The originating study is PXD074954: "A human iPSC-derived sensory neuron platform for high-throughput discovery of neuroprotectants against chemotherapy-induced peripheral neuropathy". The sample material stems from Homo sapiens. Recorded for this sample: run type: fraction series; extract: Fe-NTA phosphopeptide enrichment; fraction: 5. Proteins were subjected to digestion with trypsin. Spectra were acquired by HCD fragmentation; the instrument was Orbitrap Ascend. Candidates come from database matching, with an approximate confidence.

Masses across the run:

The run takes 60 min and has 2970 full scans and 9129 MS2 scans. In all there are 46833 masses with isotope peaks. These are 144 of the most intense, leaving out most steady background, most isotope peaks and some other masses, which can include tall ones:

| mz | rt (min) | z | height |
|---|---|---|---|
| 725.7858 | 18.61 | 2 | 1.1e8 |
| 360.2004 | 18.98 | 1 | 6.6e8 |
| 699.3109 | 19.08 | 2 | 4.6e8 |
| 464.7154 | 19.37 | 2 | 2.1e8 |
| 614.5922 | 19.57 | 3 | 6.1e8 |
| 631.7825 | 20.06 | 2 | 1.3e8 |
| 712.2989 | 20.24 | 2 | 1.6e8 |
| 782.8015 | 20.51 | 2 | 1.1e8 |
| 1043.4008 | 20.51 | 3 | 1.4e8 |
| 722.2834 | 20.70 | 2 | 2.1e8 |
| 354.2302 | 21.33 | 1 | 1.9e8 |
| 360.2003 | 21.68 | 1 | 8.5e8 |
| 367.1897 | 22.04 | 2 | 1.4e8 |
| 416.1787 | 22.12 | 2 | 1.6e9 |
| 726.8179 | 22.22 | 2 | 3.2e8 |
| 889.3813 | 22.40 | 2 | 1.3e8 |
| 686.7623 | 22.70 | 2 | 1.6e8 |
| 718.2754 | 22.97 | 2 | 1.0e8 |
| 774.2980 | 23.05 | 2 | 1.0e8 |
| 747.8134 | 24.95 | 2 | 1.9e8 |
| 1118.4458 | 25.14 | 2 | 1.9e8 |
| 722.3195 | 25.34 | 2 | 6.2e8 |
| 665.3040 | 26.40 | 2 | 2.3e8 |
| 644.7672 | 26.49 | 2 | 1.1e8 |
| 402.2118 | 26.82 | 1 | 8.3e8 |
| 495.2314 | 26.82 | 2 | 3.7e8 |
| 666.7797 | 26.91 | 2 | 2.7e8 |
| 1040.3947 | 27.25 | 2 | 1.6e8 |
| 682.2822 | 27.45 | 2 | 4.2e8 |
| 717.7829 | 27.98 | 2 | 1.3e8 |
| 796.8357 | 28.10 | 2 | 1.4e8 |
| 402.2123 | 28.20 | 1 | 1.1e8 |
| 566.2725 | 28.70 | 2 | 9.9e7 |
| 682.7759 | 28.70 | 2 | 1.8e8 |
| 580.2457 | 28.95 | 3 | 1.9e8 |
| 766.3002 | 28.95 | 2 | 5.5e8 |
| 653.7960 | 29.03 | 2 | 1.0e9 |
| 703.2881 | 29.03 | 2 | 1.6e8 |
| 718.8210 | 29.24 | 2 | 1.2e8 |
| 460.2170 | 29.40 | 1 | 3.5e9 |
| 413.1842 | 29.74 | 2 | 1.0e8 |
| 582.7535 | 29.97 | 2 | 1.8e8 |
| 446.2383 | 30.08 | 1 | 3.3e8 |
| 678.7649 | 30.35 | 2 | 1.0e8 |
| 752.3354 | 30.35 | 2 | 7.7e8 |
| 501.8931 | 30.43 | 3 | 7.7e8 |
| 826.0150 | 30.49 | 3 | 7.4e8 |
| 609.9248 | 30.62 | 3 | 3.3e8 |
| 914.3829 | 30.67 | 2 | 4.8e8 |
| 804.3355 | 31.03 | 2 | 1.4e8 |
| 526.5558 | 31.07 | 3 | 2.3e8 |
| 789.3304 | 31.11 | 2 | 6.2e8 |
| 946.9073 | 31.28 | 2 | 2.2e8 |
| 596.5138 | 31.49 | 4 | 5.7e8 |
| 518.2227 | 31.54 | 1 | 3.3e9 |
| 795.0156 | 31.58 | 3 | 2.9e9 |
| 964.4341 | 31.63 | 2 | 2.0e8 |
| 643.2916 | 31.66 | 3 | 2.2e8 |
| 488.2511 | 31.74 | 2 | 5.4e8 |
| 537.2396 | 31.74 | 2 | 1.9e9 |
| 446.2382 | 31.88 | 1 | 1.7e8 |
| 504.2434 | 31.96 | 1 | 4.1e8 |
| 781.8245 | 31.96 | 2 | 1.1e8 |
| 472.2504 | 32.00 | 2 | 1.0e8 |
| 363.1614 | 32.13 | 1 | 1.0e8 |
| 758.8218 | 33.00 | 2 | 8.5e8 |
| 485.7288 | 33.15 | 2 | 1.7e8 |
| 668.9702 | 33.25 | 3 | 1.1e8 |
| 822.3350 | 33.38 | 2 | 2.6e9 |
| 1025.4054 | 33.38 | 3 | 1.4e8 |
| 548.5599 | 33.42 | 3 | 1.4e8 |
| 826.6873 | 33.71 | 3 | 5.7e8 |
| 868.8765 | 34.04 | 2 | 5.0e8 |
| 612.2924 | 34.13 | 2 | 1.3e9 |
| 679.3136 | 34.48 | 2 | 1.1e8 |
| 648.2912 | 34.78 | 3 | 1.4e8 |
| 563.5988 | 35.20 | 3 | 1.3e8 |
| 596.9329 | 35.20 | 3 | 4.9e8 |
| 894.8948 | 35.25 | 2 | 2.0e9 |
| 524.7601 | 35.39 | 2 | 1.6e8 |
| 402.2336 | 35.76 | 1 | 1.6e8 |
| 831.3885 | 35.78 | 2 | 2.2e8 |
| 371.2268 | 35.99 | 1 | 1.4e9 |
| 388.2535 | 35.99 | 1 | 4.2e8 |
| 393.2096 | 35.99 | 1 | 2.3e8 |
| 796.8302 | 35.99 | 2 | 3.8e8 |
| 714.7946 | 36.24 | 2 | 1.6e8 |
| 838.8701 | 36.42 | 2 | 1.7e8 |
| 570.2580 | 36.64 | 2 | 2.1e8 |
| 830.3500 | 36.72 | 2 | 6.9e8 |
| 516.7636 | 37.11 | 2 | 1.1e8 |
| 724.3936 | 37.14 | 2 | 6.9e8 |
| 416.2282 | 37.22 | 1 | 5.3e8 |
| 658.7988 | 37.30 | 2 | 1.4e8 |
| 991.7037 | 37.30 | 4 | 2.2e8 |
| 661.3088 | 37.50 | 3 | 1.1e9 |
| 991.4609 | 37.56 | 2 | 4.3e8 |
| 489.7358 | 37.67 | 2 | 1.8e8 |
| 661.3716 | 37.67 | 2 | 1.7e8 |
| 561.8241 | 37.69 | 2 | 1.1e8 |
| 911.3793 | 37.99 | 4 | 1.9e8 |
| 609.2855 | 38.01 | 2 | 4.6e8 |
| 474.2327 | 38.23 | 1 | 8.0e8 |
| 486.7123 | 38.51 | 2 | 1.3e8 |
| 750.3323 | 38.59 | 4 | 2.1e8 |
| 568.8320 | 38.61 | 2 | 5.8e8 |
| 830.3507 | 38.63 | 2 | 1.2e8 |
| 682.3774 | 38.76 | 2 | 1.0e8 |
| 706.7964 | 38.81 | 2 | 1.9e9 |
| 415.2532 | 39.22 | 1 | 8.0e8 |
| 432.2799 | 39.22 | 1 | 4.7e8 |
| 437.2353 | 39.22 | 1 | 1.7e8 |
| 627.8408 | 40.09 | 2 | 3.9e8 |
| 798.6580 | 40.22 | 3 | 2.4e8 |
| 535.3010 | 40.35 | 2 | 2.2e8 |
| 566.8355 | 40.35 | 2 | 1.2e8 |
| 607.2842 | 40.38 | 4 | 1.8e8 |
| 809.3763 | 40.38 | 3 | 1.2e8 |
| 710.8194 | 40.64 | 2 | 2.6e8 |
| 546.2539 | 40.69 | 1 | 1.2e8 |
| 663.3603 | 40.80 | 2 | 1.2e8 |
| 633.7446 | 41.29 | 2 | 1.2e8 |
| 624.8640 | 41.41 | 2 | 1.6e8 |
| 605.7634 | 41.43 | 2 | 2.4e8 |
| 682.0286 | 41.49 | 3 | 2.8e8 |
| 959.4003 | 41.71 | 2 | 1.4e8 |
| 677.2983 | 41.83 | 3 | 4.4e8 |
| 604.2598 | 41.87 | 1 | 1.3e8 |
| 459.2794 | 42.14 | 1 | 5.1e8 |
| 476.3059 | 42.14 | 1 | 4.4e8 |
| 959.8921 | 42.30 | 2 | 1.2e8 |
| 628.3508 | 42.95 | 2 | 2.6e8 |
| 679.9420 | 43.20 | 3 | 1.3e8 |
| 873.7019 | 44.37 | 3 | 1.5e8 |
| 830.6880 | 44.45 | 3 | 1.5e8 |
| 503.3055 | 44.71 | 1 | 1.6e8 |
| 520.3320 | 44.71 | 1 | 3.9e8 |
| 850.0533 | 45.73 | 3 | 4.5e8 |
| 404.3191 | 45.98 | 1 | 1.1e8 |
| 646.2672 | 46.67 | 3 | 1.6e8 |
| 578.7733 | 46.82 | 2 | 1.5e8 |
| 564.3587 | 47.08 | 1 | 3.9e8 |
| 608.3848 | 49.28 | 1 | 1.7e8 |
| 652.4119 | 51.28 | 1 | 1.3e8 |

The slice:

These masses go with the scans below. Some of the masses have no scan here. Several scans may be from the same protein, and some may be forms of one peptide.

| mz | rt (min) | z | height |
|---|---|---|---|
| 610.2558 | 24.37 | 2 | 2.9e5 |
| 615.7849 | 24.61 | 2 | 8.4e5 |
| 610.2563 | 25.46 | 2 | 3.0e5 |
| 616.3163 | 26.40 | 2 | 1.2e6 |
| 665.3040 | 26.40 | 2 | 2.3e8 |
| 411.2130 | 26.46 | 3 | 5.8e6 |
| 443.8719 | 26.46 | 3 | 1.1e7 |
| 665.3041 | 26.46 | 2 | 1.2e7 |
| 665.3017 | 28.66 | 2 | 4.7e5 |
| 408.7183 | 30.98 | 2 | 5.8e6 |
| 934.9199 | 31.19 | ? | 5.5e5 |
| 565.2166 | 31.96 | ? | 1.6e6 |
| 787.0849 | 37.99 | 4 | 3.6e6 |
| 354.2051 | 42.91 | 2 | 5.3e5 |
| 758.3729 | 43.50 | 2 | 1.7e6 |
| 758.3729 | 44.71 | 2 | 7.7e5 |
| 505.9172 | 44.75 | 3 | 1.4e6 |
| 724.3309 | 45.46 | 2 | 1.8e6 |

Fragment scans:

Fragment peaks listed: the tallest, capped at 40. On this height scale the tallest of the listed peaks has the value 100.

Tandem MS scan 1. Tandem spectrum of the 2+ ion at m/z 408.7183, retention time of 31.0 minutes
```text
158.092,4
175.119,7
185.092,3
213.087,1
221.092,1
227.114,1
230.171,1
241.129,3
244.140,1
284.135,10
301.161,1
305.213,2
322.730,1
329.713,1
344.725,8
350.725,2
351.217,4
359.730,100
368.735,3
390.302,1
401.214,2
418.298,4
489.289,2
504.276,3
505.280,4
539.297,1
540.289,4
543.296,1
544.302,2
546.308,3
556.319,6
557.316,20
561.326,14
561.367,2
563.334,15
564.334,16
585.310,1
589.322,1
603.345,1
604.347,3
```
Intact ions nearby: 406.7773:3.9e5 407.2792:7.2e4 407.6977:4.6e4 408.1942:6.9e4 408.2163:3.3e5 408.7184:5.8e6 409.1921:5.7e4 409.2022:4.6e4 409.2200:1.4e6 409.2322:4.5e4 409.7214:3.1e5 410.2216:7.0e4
What each peak is: no ion series assigned
Top hit: unknown

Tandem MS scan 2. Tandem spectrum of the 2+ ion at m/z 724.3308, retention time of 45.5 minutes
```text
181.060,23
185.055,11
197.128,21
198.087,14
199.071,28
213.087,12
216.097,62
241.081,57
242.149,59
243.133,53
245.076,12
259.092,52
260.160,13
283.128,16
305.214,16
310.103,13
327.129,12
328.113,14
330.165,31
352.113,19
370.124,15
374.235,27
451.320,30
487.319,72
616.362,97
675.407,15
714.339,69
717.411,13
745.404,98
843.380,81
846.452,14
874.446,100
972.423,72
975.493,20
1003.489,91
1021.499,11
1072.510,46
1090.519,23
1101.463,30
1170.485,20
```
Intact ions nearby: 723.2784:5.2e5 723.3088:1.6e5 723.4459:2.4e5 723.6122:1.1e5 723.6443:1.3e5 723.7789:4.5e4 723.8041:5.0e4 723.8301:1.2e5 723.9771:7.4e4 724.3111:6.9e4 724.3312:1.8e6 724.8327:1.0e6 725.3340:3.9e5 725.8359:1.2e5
What each peak is: {"y2 +QL": 260.160, "b3 +[+304.2071]-S[+79.9663]LE": 714.339, "b4 +E": 843.380, "b5 +E": 972.423, "b6 +E": 1101.463, "y2-H2O": 242.149, "y2-NH3": 243.133, "y3-NH3": 330.165, "b2-H3PO4": 487.319, "b3-H3PO4": 616.362, "b4-H3PO4": 745.404, "b5-H3PO4": 874.446, "b6-H3PO4": 1003.489, "b7-H3PO4": 1090.519, "b7-H2O": 1170.485, "internal SQ-H2O": 198.087, "internal SQ": 216.097, "internal EE-H2O": 241.081, "internal EE": 259.092, "whole tag": 305.214}
Top hit: [+304.2071]-S[+79.9663]LEEEESQL (confidence 0.99)
Protein: Protein TAMALIN (TAMALIN, Q7Z6J2)

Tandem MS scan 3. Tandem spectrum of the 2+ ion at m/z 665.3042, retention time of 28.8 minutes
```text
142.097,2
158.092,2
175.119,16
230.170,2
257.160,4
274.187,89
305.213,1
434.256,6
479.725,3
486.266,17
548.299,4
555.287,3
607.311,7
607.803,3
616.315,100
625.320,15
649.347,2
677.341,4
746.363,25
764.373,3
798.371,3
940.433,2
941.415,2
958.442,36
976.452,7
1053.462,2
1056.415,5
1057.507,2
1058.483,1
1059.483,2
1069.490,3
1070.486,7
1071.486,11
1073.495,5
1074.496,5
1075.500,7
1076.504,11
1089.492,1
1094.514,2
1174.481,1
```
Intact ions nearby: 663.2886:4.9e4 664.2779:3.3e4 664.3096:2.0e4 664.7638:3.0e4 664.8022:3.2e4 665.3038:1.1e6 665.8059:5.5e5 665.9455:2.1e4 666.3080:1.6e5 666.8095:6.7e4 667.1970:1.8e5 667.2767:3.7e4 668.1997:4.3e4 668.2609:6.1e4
What each peak is: {"y1 +R": 175.119, "y2 +V": 274.187, "y4 +PD": 486.266, "b1 +[+304.2071]-E": 434.256, "b2 +N": 548.299, "b3 +E": 677.341, "b6 +S[+79.9663]PD": 1056.415, "y1-NH3": 158.092, "y2-NH3": 257.160, "y5-H3PO4": 555.287, "y7-H3PO4": 798.371, "b4-H3PO4": 746.363, "b6-H3PO4": 958.442, "b7-H3PO4": 1057.507, "a3": 649.347, "p-H3PO4²⁺": 616.315, "whole tag": 305.213}
Top hit: [+304.2071]-ENES[+79.9663]PDVR (confidence 0.99)
Protein: THO complex subunit 1 (THOC1, Q96FV9)

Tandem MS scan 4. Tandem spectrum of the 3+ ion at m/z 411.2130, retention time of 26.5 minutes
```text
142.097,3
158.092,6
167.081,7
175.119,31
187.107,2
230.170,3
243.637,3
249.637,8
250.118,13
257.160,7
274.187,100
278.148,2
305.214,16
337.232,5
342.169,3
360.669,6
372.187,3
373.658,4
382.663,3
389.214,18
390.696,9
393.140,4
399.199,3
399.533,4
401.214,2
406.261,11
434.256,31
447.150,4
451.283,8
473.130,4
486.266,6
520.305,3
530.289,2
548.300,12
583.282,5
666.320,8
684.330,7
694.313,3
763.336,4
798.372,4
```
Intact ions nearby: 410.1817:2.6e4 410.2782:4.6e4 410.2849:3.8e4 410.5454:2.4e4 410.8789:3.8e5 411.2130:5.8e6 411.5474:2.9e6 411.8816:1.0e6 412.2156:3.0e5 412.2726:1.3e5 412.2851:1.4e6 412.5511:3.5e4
Against scan 3, the neutral mass is about 97.98 Da lighter. Recurring here: that scan's b1, b2, y1, y2 and y4.
What each peak is: {"y1 +R": 175.119, "y2 +V": 274.187, "y3 +D": 389.214, "y4 +P": 486.266, "y4²⁺": 243.637, "y5²⁺ +S[-18.0106]": 278.148, "y6 +E": 684.330, "y7 +N": 798.372, "b1 +[+304.2071]-E": 434.256, "b2 +N": 548.300, "y1-NH3": 158.092, "y2-NH3": 257.160, "y3-NH3": 372.187, "y6-H2O": 666.320, "b2-H2O": 530.289, "a1": 406.261, "a2": 520.305, "internal S[-18.0106]P": 167.081, "whole tag": 305.214}
Top hit: [+304.2071]-ENES[-18.0106]PDVR (confidence 0.85)
Protein: THO complex subunit 1 (THOC1, Q96FV9)

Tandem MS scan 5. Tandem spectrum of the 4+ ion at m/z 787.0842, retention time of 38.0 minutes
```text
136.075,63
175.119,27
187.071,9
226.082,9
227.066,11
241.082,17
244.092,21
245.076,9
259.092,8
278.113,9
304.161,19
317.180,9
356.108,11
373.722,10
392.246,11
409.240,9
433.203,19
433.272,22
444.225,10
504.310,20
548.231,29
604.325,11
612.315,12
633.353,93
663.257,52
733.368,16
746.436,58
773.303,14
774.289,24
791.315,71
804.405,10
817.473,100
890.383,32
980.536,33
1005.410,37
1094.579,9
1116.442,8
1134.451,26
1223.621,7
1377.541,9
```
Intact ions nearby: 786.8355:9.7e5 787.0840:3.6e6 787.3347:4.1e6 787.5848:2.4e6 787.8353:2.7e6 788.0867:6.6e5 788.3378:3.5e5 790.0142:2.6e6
What each peak is: {"y1 +R": 175.119, "y2 +E": 304.161, "y3 +E": 433.203, "y4 +D": 548.231, "y5 +D": 663.257, "y6 +Q": 791.315, "y7 +V": 890.383, "y8 +D": 1005.410, "y9 +E": 1134.451, "y12 +GGE": 1377.541, "b1 +[+304.2071]-Q": 433.272, "b2 +A": 504.310, "b3 +E": 633.353, "b4 +L": 746.436, "b5 +A": 817.473, "b6 +Y": 980.536, "b7 +N": 1094.579, "b8 +E": 1223.621, "y6-H2O": 773.303, "y6-NH3": 774.289, "y9-H2O": 1116.442, "internal GE": 187.071, "internal NE-H2O": 226.082, "internal ED-H2O": 227.066, "internal EE-H2O": 241.082, "internal NE": 244.092, "internal ED": 245.076, "internal EE": 259.092, "internal YN": 278.113, "Y immonium": 136.075}
Top hit: [+304.2071]-QAELAYNEEEDGDGGEEDVQDDEER (confidence 0.99)
Protein: Protein GOLM2 (GOLM2, Q6P4E1)

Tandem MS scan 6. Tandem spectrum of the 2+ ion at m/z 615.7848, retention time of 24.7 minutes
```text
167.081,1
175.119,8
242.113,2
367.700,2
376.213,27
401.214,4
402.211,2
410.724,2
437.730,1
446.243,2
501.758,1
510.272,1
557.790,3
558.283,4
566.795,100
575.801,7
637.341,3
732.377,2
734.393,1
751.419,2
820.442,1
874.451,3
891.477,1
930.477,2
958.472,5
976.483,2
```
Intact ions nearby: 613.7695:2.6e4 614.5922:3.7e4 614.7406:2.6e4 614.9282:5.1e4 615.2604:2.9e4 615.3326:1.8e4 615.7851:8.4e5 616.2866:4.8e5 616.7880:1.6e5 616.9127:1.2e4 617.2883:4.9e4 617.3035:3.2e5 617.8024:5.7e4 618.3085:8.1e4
What each peak is: {"y1 +R": 175.119, "y3 +PE": 401.214, "y6 +PPR": 751.419, "y6²⁺": 376.213, "b2 +[+42.0106]-AQ": 242.113, "y5-NH3": 637.341, "y6-NH3": 734.393, "y6-NH3²⁺": 367.700, "y7-H3PO4": 820.442, "y7-H3PO4²⁺": 410.724, "y8-H3PO4": 891.477, "y8-H3PO4²⁺": 446.243, "y9-H3PO4²⁺": 510.272, "b7-H3PO4": 732.377, "b9-H3PO4": 958.472, "p-H3PO4²⁺": 566.795}
Top hit: [+42.0106]-AQAS[+79.9663]PPRPER (confidence 0.99)
Protein: PHD finger protein 11 (PHF11, Q9UIL8)

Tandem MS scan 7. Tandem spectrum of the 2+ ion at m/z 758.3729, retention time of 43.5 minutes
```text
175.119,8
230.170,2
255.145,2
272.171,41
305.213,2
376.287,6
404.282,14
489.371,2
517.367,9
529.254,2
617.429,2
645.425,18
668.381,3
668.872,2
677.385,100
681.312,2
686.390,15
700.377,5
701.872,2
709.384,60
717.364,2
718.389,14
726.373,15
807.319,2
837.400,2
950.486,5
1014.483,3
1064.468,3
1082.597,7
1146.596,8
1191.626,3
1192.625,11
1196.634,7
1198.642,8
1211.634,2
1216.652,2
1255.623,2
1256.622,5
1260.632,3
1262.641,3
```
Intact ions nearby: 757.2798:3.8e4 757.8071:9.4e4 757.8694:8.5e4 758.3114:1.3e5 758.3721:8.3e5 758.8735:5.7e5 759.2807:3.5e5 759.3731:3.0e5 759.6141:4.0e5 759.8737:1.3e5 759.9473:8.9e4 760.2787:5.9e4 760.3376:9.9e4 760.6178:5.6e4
What each peak is: {"y1 +R": 175.119, "y2 +P": 272.171, "b1 +[+304.2071]-V": 404.282, "b2 +I": 517.367, "b3 +Q": 645.425, "y2-NH3": 255.145, "y5-H3PO4": 529.254, "y7-CH4SO": 807.319, "y9-H3PO4": 1014.483, "b8-H3PO4": 1146.596, "a1": 376.287, "a2": 489.371, "a3": 617.429, "p-H3PO4²⁺": 709.384, "p-CH4SO²⁺": 726.373, "whole tag": 305.213}
Top hit: [+304.2071]-VIQPM[+15.9949]GMS[+79.9663]PR (confidence 0.98)
Protein: Chaperone Ric-8A (RIC8A, Q9NPQ8)

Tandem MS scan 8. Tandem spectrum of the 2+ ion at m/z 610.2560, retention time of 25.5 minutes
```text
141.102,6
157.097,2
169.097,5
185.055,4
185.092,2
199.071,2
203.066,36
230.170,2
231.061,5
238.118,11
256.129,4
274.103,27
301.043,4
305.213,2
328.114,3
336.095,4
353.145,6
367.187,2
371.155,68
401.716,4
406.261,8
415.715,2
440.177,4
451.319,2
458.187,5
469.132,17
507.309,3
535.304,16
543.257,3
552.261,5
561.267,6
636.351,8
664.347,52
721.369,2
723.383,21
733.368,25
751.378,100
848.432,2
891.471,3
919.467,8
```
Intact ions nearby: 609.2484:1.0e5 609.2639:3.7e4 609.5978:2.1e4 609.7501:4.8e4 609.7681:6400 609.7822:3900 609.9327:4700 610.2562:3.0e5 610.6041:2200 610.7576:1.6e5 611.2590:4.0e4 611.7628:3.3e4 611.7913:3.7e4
What each peak is: {"y2 +S[+79.9663]D": 301.043, "y4 +PA": 469.132, "b1 +[+304.2071]-T": 406.261, "b2 +E": 535.304, "b3 +E": 664.347, "b4 +S": 751.378, "b5 +P": 848.432, "b6 +A": 919.467, "y2-H3PO4": 203.066, "y3-H3PO4": 274.103, "y4-H3PO4": 371.155, "y5-H3PO4": 458.187, "b4-H2O": 733.368, "a2": 507.309, "a3": 636.351, "a4": 723.383, "a6": 891.471, "p-H3PO4²⁺": 561.267, "internal PA-CO": 141.102, "internal SP-CO": 157.097, "internal PA": 169.097, "internal SP": 185.092, "internal SPA-H2O": 238.118, "internal SPA": 256.129, "internal PAS[+79.9663]": 336.095, "whole tag": 305.213}
Top hit: [+304.2071]-TEESPAS[+79.9663]D (confidence 0.99)
Protein: Non-histone chromosomal protein HMG-14 (HMGN1, P05114)

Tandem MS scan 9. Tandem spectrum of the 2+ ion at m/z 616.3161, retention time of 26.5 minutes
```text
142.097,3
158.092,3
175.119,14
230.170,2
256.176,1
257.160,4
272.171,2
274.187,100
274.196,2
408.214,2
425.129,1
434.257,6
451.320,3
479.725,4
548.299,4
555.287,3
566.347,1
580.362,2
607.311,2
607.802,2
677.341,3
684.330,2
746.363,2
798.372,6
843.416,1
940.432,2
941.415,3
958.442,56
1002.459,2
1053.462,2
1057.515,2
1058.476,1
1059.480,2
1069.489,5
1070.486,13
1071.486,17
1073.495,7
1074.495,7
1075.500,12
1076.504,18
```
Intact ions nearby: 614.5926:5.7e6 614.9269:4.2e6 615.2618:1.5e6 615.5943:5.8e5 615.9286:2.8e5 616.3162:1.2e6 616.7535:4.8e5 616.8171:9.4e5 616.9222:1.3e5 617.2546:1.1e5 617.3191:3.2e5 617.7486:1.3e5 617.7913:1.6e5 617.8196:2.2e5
The same neutral mass as scan 4, at another charge and at about the same time. Shared peaks include that scan's b1, b2, y1, y2, y6 and y7.
What each peak is: {"y1 +R": 175.119, "y2 +V": 274.187, "y5 +S[-18.0106]PD": 555.287, "y6 +E": 684.330, "y7 +N": 798.372, "b1 +[+304.2071]-E": 434.257, "b2 +N": 548.299, "b3 +E": 677.341, "b4 +S[-18.0106]": 746.363, "b5 +P": 843.416, "b6 +D": 958.442, "b7 +V": 1057.515, "y1-NH3": 158.092, "y2-H2O": 256.176, "y2-NH3": 257.160, "b6-H2O": 940.432, "b6-NH3": 941.415, "p-H2O²⁺": 607.311, "p-NH3²⁺": 607.802}
Top hit: [+304.2071]-ENES[-18.0106]PDVR (confidence 0.85)
Protein: THO complex subunit 1 (THOC1, Q96FV9)

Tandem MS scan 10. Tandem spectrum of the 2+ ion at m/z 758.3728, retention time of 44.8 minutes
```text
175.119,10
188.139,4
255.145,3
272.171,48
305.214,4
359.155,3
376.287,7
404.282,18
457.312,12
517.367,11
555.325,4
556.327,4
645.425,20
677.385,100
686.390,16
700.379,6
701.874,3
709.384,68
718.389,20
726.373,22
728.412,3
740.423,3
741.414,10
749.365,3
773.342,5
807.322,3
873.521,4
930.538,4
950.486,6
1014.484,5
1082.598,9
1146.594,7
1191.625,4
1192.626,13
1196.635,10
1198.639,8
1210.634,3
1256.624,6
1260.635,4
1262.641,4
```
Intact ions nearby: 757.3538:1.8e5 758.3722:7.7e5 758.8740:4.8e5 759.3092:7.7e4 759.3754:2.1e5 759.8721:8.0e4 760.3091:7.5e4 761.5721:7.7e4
The same precursor as scan 7. A modification may sit on another residue here, which would move the fragments between the two sites. The peaks in common include scan 7's b1, b2, b3, y1 and y2.
What each peak is: {"y1 +R": 175.119, "y2 +P": 272.171, "b1 +[+304.2071]-V": 404.282, "b2 +I": 517.367, "b3 +Q": 645.425, "b5 +PM": 873.521, "b6 +G": 930.538, "y2-NH3": 255.145, "y7-H3PO4": 773.342, "y7-CH4SO": 807.322, "y9-H3PO4": 1014.484, "b8-H3PO4": 1146.594, "a1": 376.287, "p-H3PO4²⁺": 709.384, "p-CH4SO²⁺": 726.373, "p-H2O²⁺": 749.365, "whole tag": 305.214}
Top hit: [+304.2071]-VIQPMGM[+15.9949]S[+79.9663]PR (confidence 0.98)
Protein: Chaperone Ric-8A (RIC8A, Q9NPQ8)

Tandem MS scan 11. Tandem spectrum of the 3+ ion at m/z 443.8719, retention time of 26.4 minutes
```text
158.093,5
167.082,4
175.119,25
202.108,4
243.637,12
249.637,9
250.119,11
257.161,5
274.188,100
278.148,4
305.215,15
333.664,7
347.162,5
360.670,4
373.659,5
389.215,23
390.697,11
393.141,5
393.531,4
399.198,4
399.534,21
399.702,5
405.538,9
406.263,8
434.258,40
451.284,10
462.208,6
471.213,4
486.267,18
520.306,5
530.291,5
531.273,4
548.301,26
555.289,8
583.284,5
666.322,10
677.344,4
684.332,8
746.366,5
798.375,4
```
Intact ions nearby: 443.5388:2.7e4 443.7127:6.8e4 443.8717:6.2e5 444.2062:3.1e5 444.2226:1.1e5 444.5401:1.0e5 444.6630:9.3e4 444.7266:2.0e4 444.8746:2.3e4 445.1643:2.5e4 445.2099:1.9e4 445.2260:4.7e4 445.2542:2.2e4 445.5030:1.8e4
Same neutral mass as scan 3, at another charge, but 2 min earlier. Recurring here: that scan's b1, b2, b3, y1, y2 and y4.
What each peak is: {"y1 +R": 175.119, "y2 +V": 274.188, "y3 +D": 389.215, "y4 +P": 486.267, "y4²⁺": 243.637, "b1 +[+304.2071]-E": 434.258, "b2 +N": 548.301, "b3 +E": 677.344, "y1-NH3": 158.093, "y2-NH3": 257.161, "y5-H3PO4": 555.289, "y5-H3PO4²⁺": 278.148, "y6-H3PO4": 684.332, "y7-H3PO4": 798.375, "b2-H2O": 530.291, "b2-NH3": 531.273, "b4-H3PO4": 746.366, "a1": 406.263, "a2": 520.306, "whole tag": 305.215}
Top hit: [+304.2071]-ENES[+79.9663]PDVR (confidence 0.99)
Protein: THO complex subunit 1 (THOC1, Q96FV9)

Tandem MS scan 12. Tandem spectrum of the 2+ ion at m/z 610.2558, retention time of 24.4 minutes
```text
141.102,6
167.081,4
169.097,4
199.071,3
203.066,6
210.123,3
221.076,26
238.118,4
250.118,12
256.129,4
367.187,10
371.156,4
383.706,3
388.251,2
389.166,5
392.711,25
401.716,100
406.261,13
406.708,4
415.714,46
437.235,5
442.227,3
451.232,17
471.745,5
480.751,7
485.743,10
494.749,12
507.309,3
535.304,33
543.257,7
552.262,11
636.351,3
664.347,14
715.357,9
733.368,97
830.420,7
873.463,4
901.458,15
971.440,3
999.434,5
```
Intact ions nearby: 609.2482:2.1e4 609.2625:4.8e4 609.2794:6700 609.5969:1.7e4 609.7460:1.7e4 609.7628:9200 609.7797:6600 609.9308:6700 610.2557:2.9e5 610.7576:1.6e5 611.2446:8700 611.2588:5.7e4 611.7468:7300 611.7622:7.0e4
The same precursor as scan 8. A modification may sit on another residue here, which would move the fragments between the two sites. Recurring here: scan 8's b1, b2 and b3.
What each peak is: {"y2 +SD": 221.076, "y4 +PA": 389.166, "b1 +[+304.2071]-T": 406.261, "b2 +E": 535.304, "b3 +E": 664.347, "b6 +S[+79.9663]PA": 999.434, "y2-H2O": 203.066, "y4-H2O": 371.156, "b4-H3PO4": 733.368, "b5-H3PO4": 830.420, "b6-H3PO4": 901.458, "a2": 507.309, "a3": 636.351, "a6": 971.440, "internal PA-CO": 141.102, "internal PA": 169.097, "internal PAS-H2O": 238.118, "internal PAS": 256.129}
Top hit: [+304.2071]-TEES[+79.9663]PASD (confidence 0.99)
Protein: Non-histone chromosomal protein HMG-14 (HMGN1, P05114)

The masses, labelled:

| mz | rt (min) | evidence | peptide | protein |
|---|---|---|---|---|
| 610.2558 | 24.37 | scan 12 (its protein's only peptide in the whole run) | [+304.2071]-TEES[+79.9663]PASD | HMGN1 (rests on one peptide) |
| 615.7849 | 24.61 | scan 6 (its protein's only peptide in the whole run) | [+42.0106]-AQAS[+79.9663]PPRPER | PHF11 (rests on one peptide) |
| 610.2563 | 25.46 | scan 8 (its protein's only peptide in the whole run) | [+304.2071]-TEESPAS[+79.9663]D | HMGN1 (rests on one peptide) |
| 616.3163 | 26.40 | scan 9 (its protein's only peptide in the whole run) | [+304.2071]-ENES[-18.0106]PDVR | THOC1 (rests on one peptide) |
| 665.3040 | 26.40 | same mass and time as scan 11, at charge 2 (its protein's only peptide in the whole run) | [+304.2071]-ENES[+79.9663]PDVR | THOC1 (rests on one peptide) |
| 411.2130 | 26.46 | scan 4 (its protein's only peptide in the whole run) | [+304.2071]-ENES[-18.0106]PDVR | THOC1 (rests on one peptide) |
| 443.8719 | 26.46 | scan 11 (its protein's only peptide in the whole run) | [+304.2071]-ENES[+79.9663]PDVR | THOC1 (rests on one peptide) |
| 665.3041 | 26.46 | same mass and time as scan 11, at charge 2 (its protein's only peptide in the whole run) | [+304.2071]-ENES[+79.9663]PDVR | THOC1 (rests on one peptide) |
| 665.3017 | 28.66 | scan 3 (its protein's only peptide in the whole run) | [+304.2071]-ENES[+79.9663]PDVR | THOC1 (rests on one peptide) |
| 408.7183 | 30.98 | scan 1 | unknown | - |
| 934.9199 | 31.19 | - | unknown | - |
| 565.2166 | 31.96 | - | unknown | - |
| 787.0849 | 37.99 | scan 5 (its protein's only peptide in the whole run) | [+304.2071]-QAELAYNEEEDGDGGEEDVQDDEER | GOLM2 (rests on one peptide) |
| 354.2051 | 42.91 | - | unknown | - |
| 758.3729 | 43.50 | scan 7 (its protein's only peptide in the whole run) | [+304.2071]-VIQPM[+15.9949]GMS[+79.9663]PR | RIC8A (rests on one peptide) |
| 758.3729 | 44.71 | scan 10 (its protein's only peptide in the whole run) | [+304.2071]-VIQPMGM[+15.9949]S[+79.9663]PR | RIC8A (rests on one peptide) |
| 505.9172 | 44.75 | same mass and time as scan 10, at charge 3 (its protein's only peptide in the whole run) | [+304.2071]-VIQPMGM[+15.9949]S[+79.9663]PR | RIC8A (rests on one peptide) |
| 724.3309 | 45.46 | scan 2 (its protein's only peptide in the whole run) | [+304.2071]-S[+79.9663]LEEEESQL | TAMALIN (rests on one peptide) |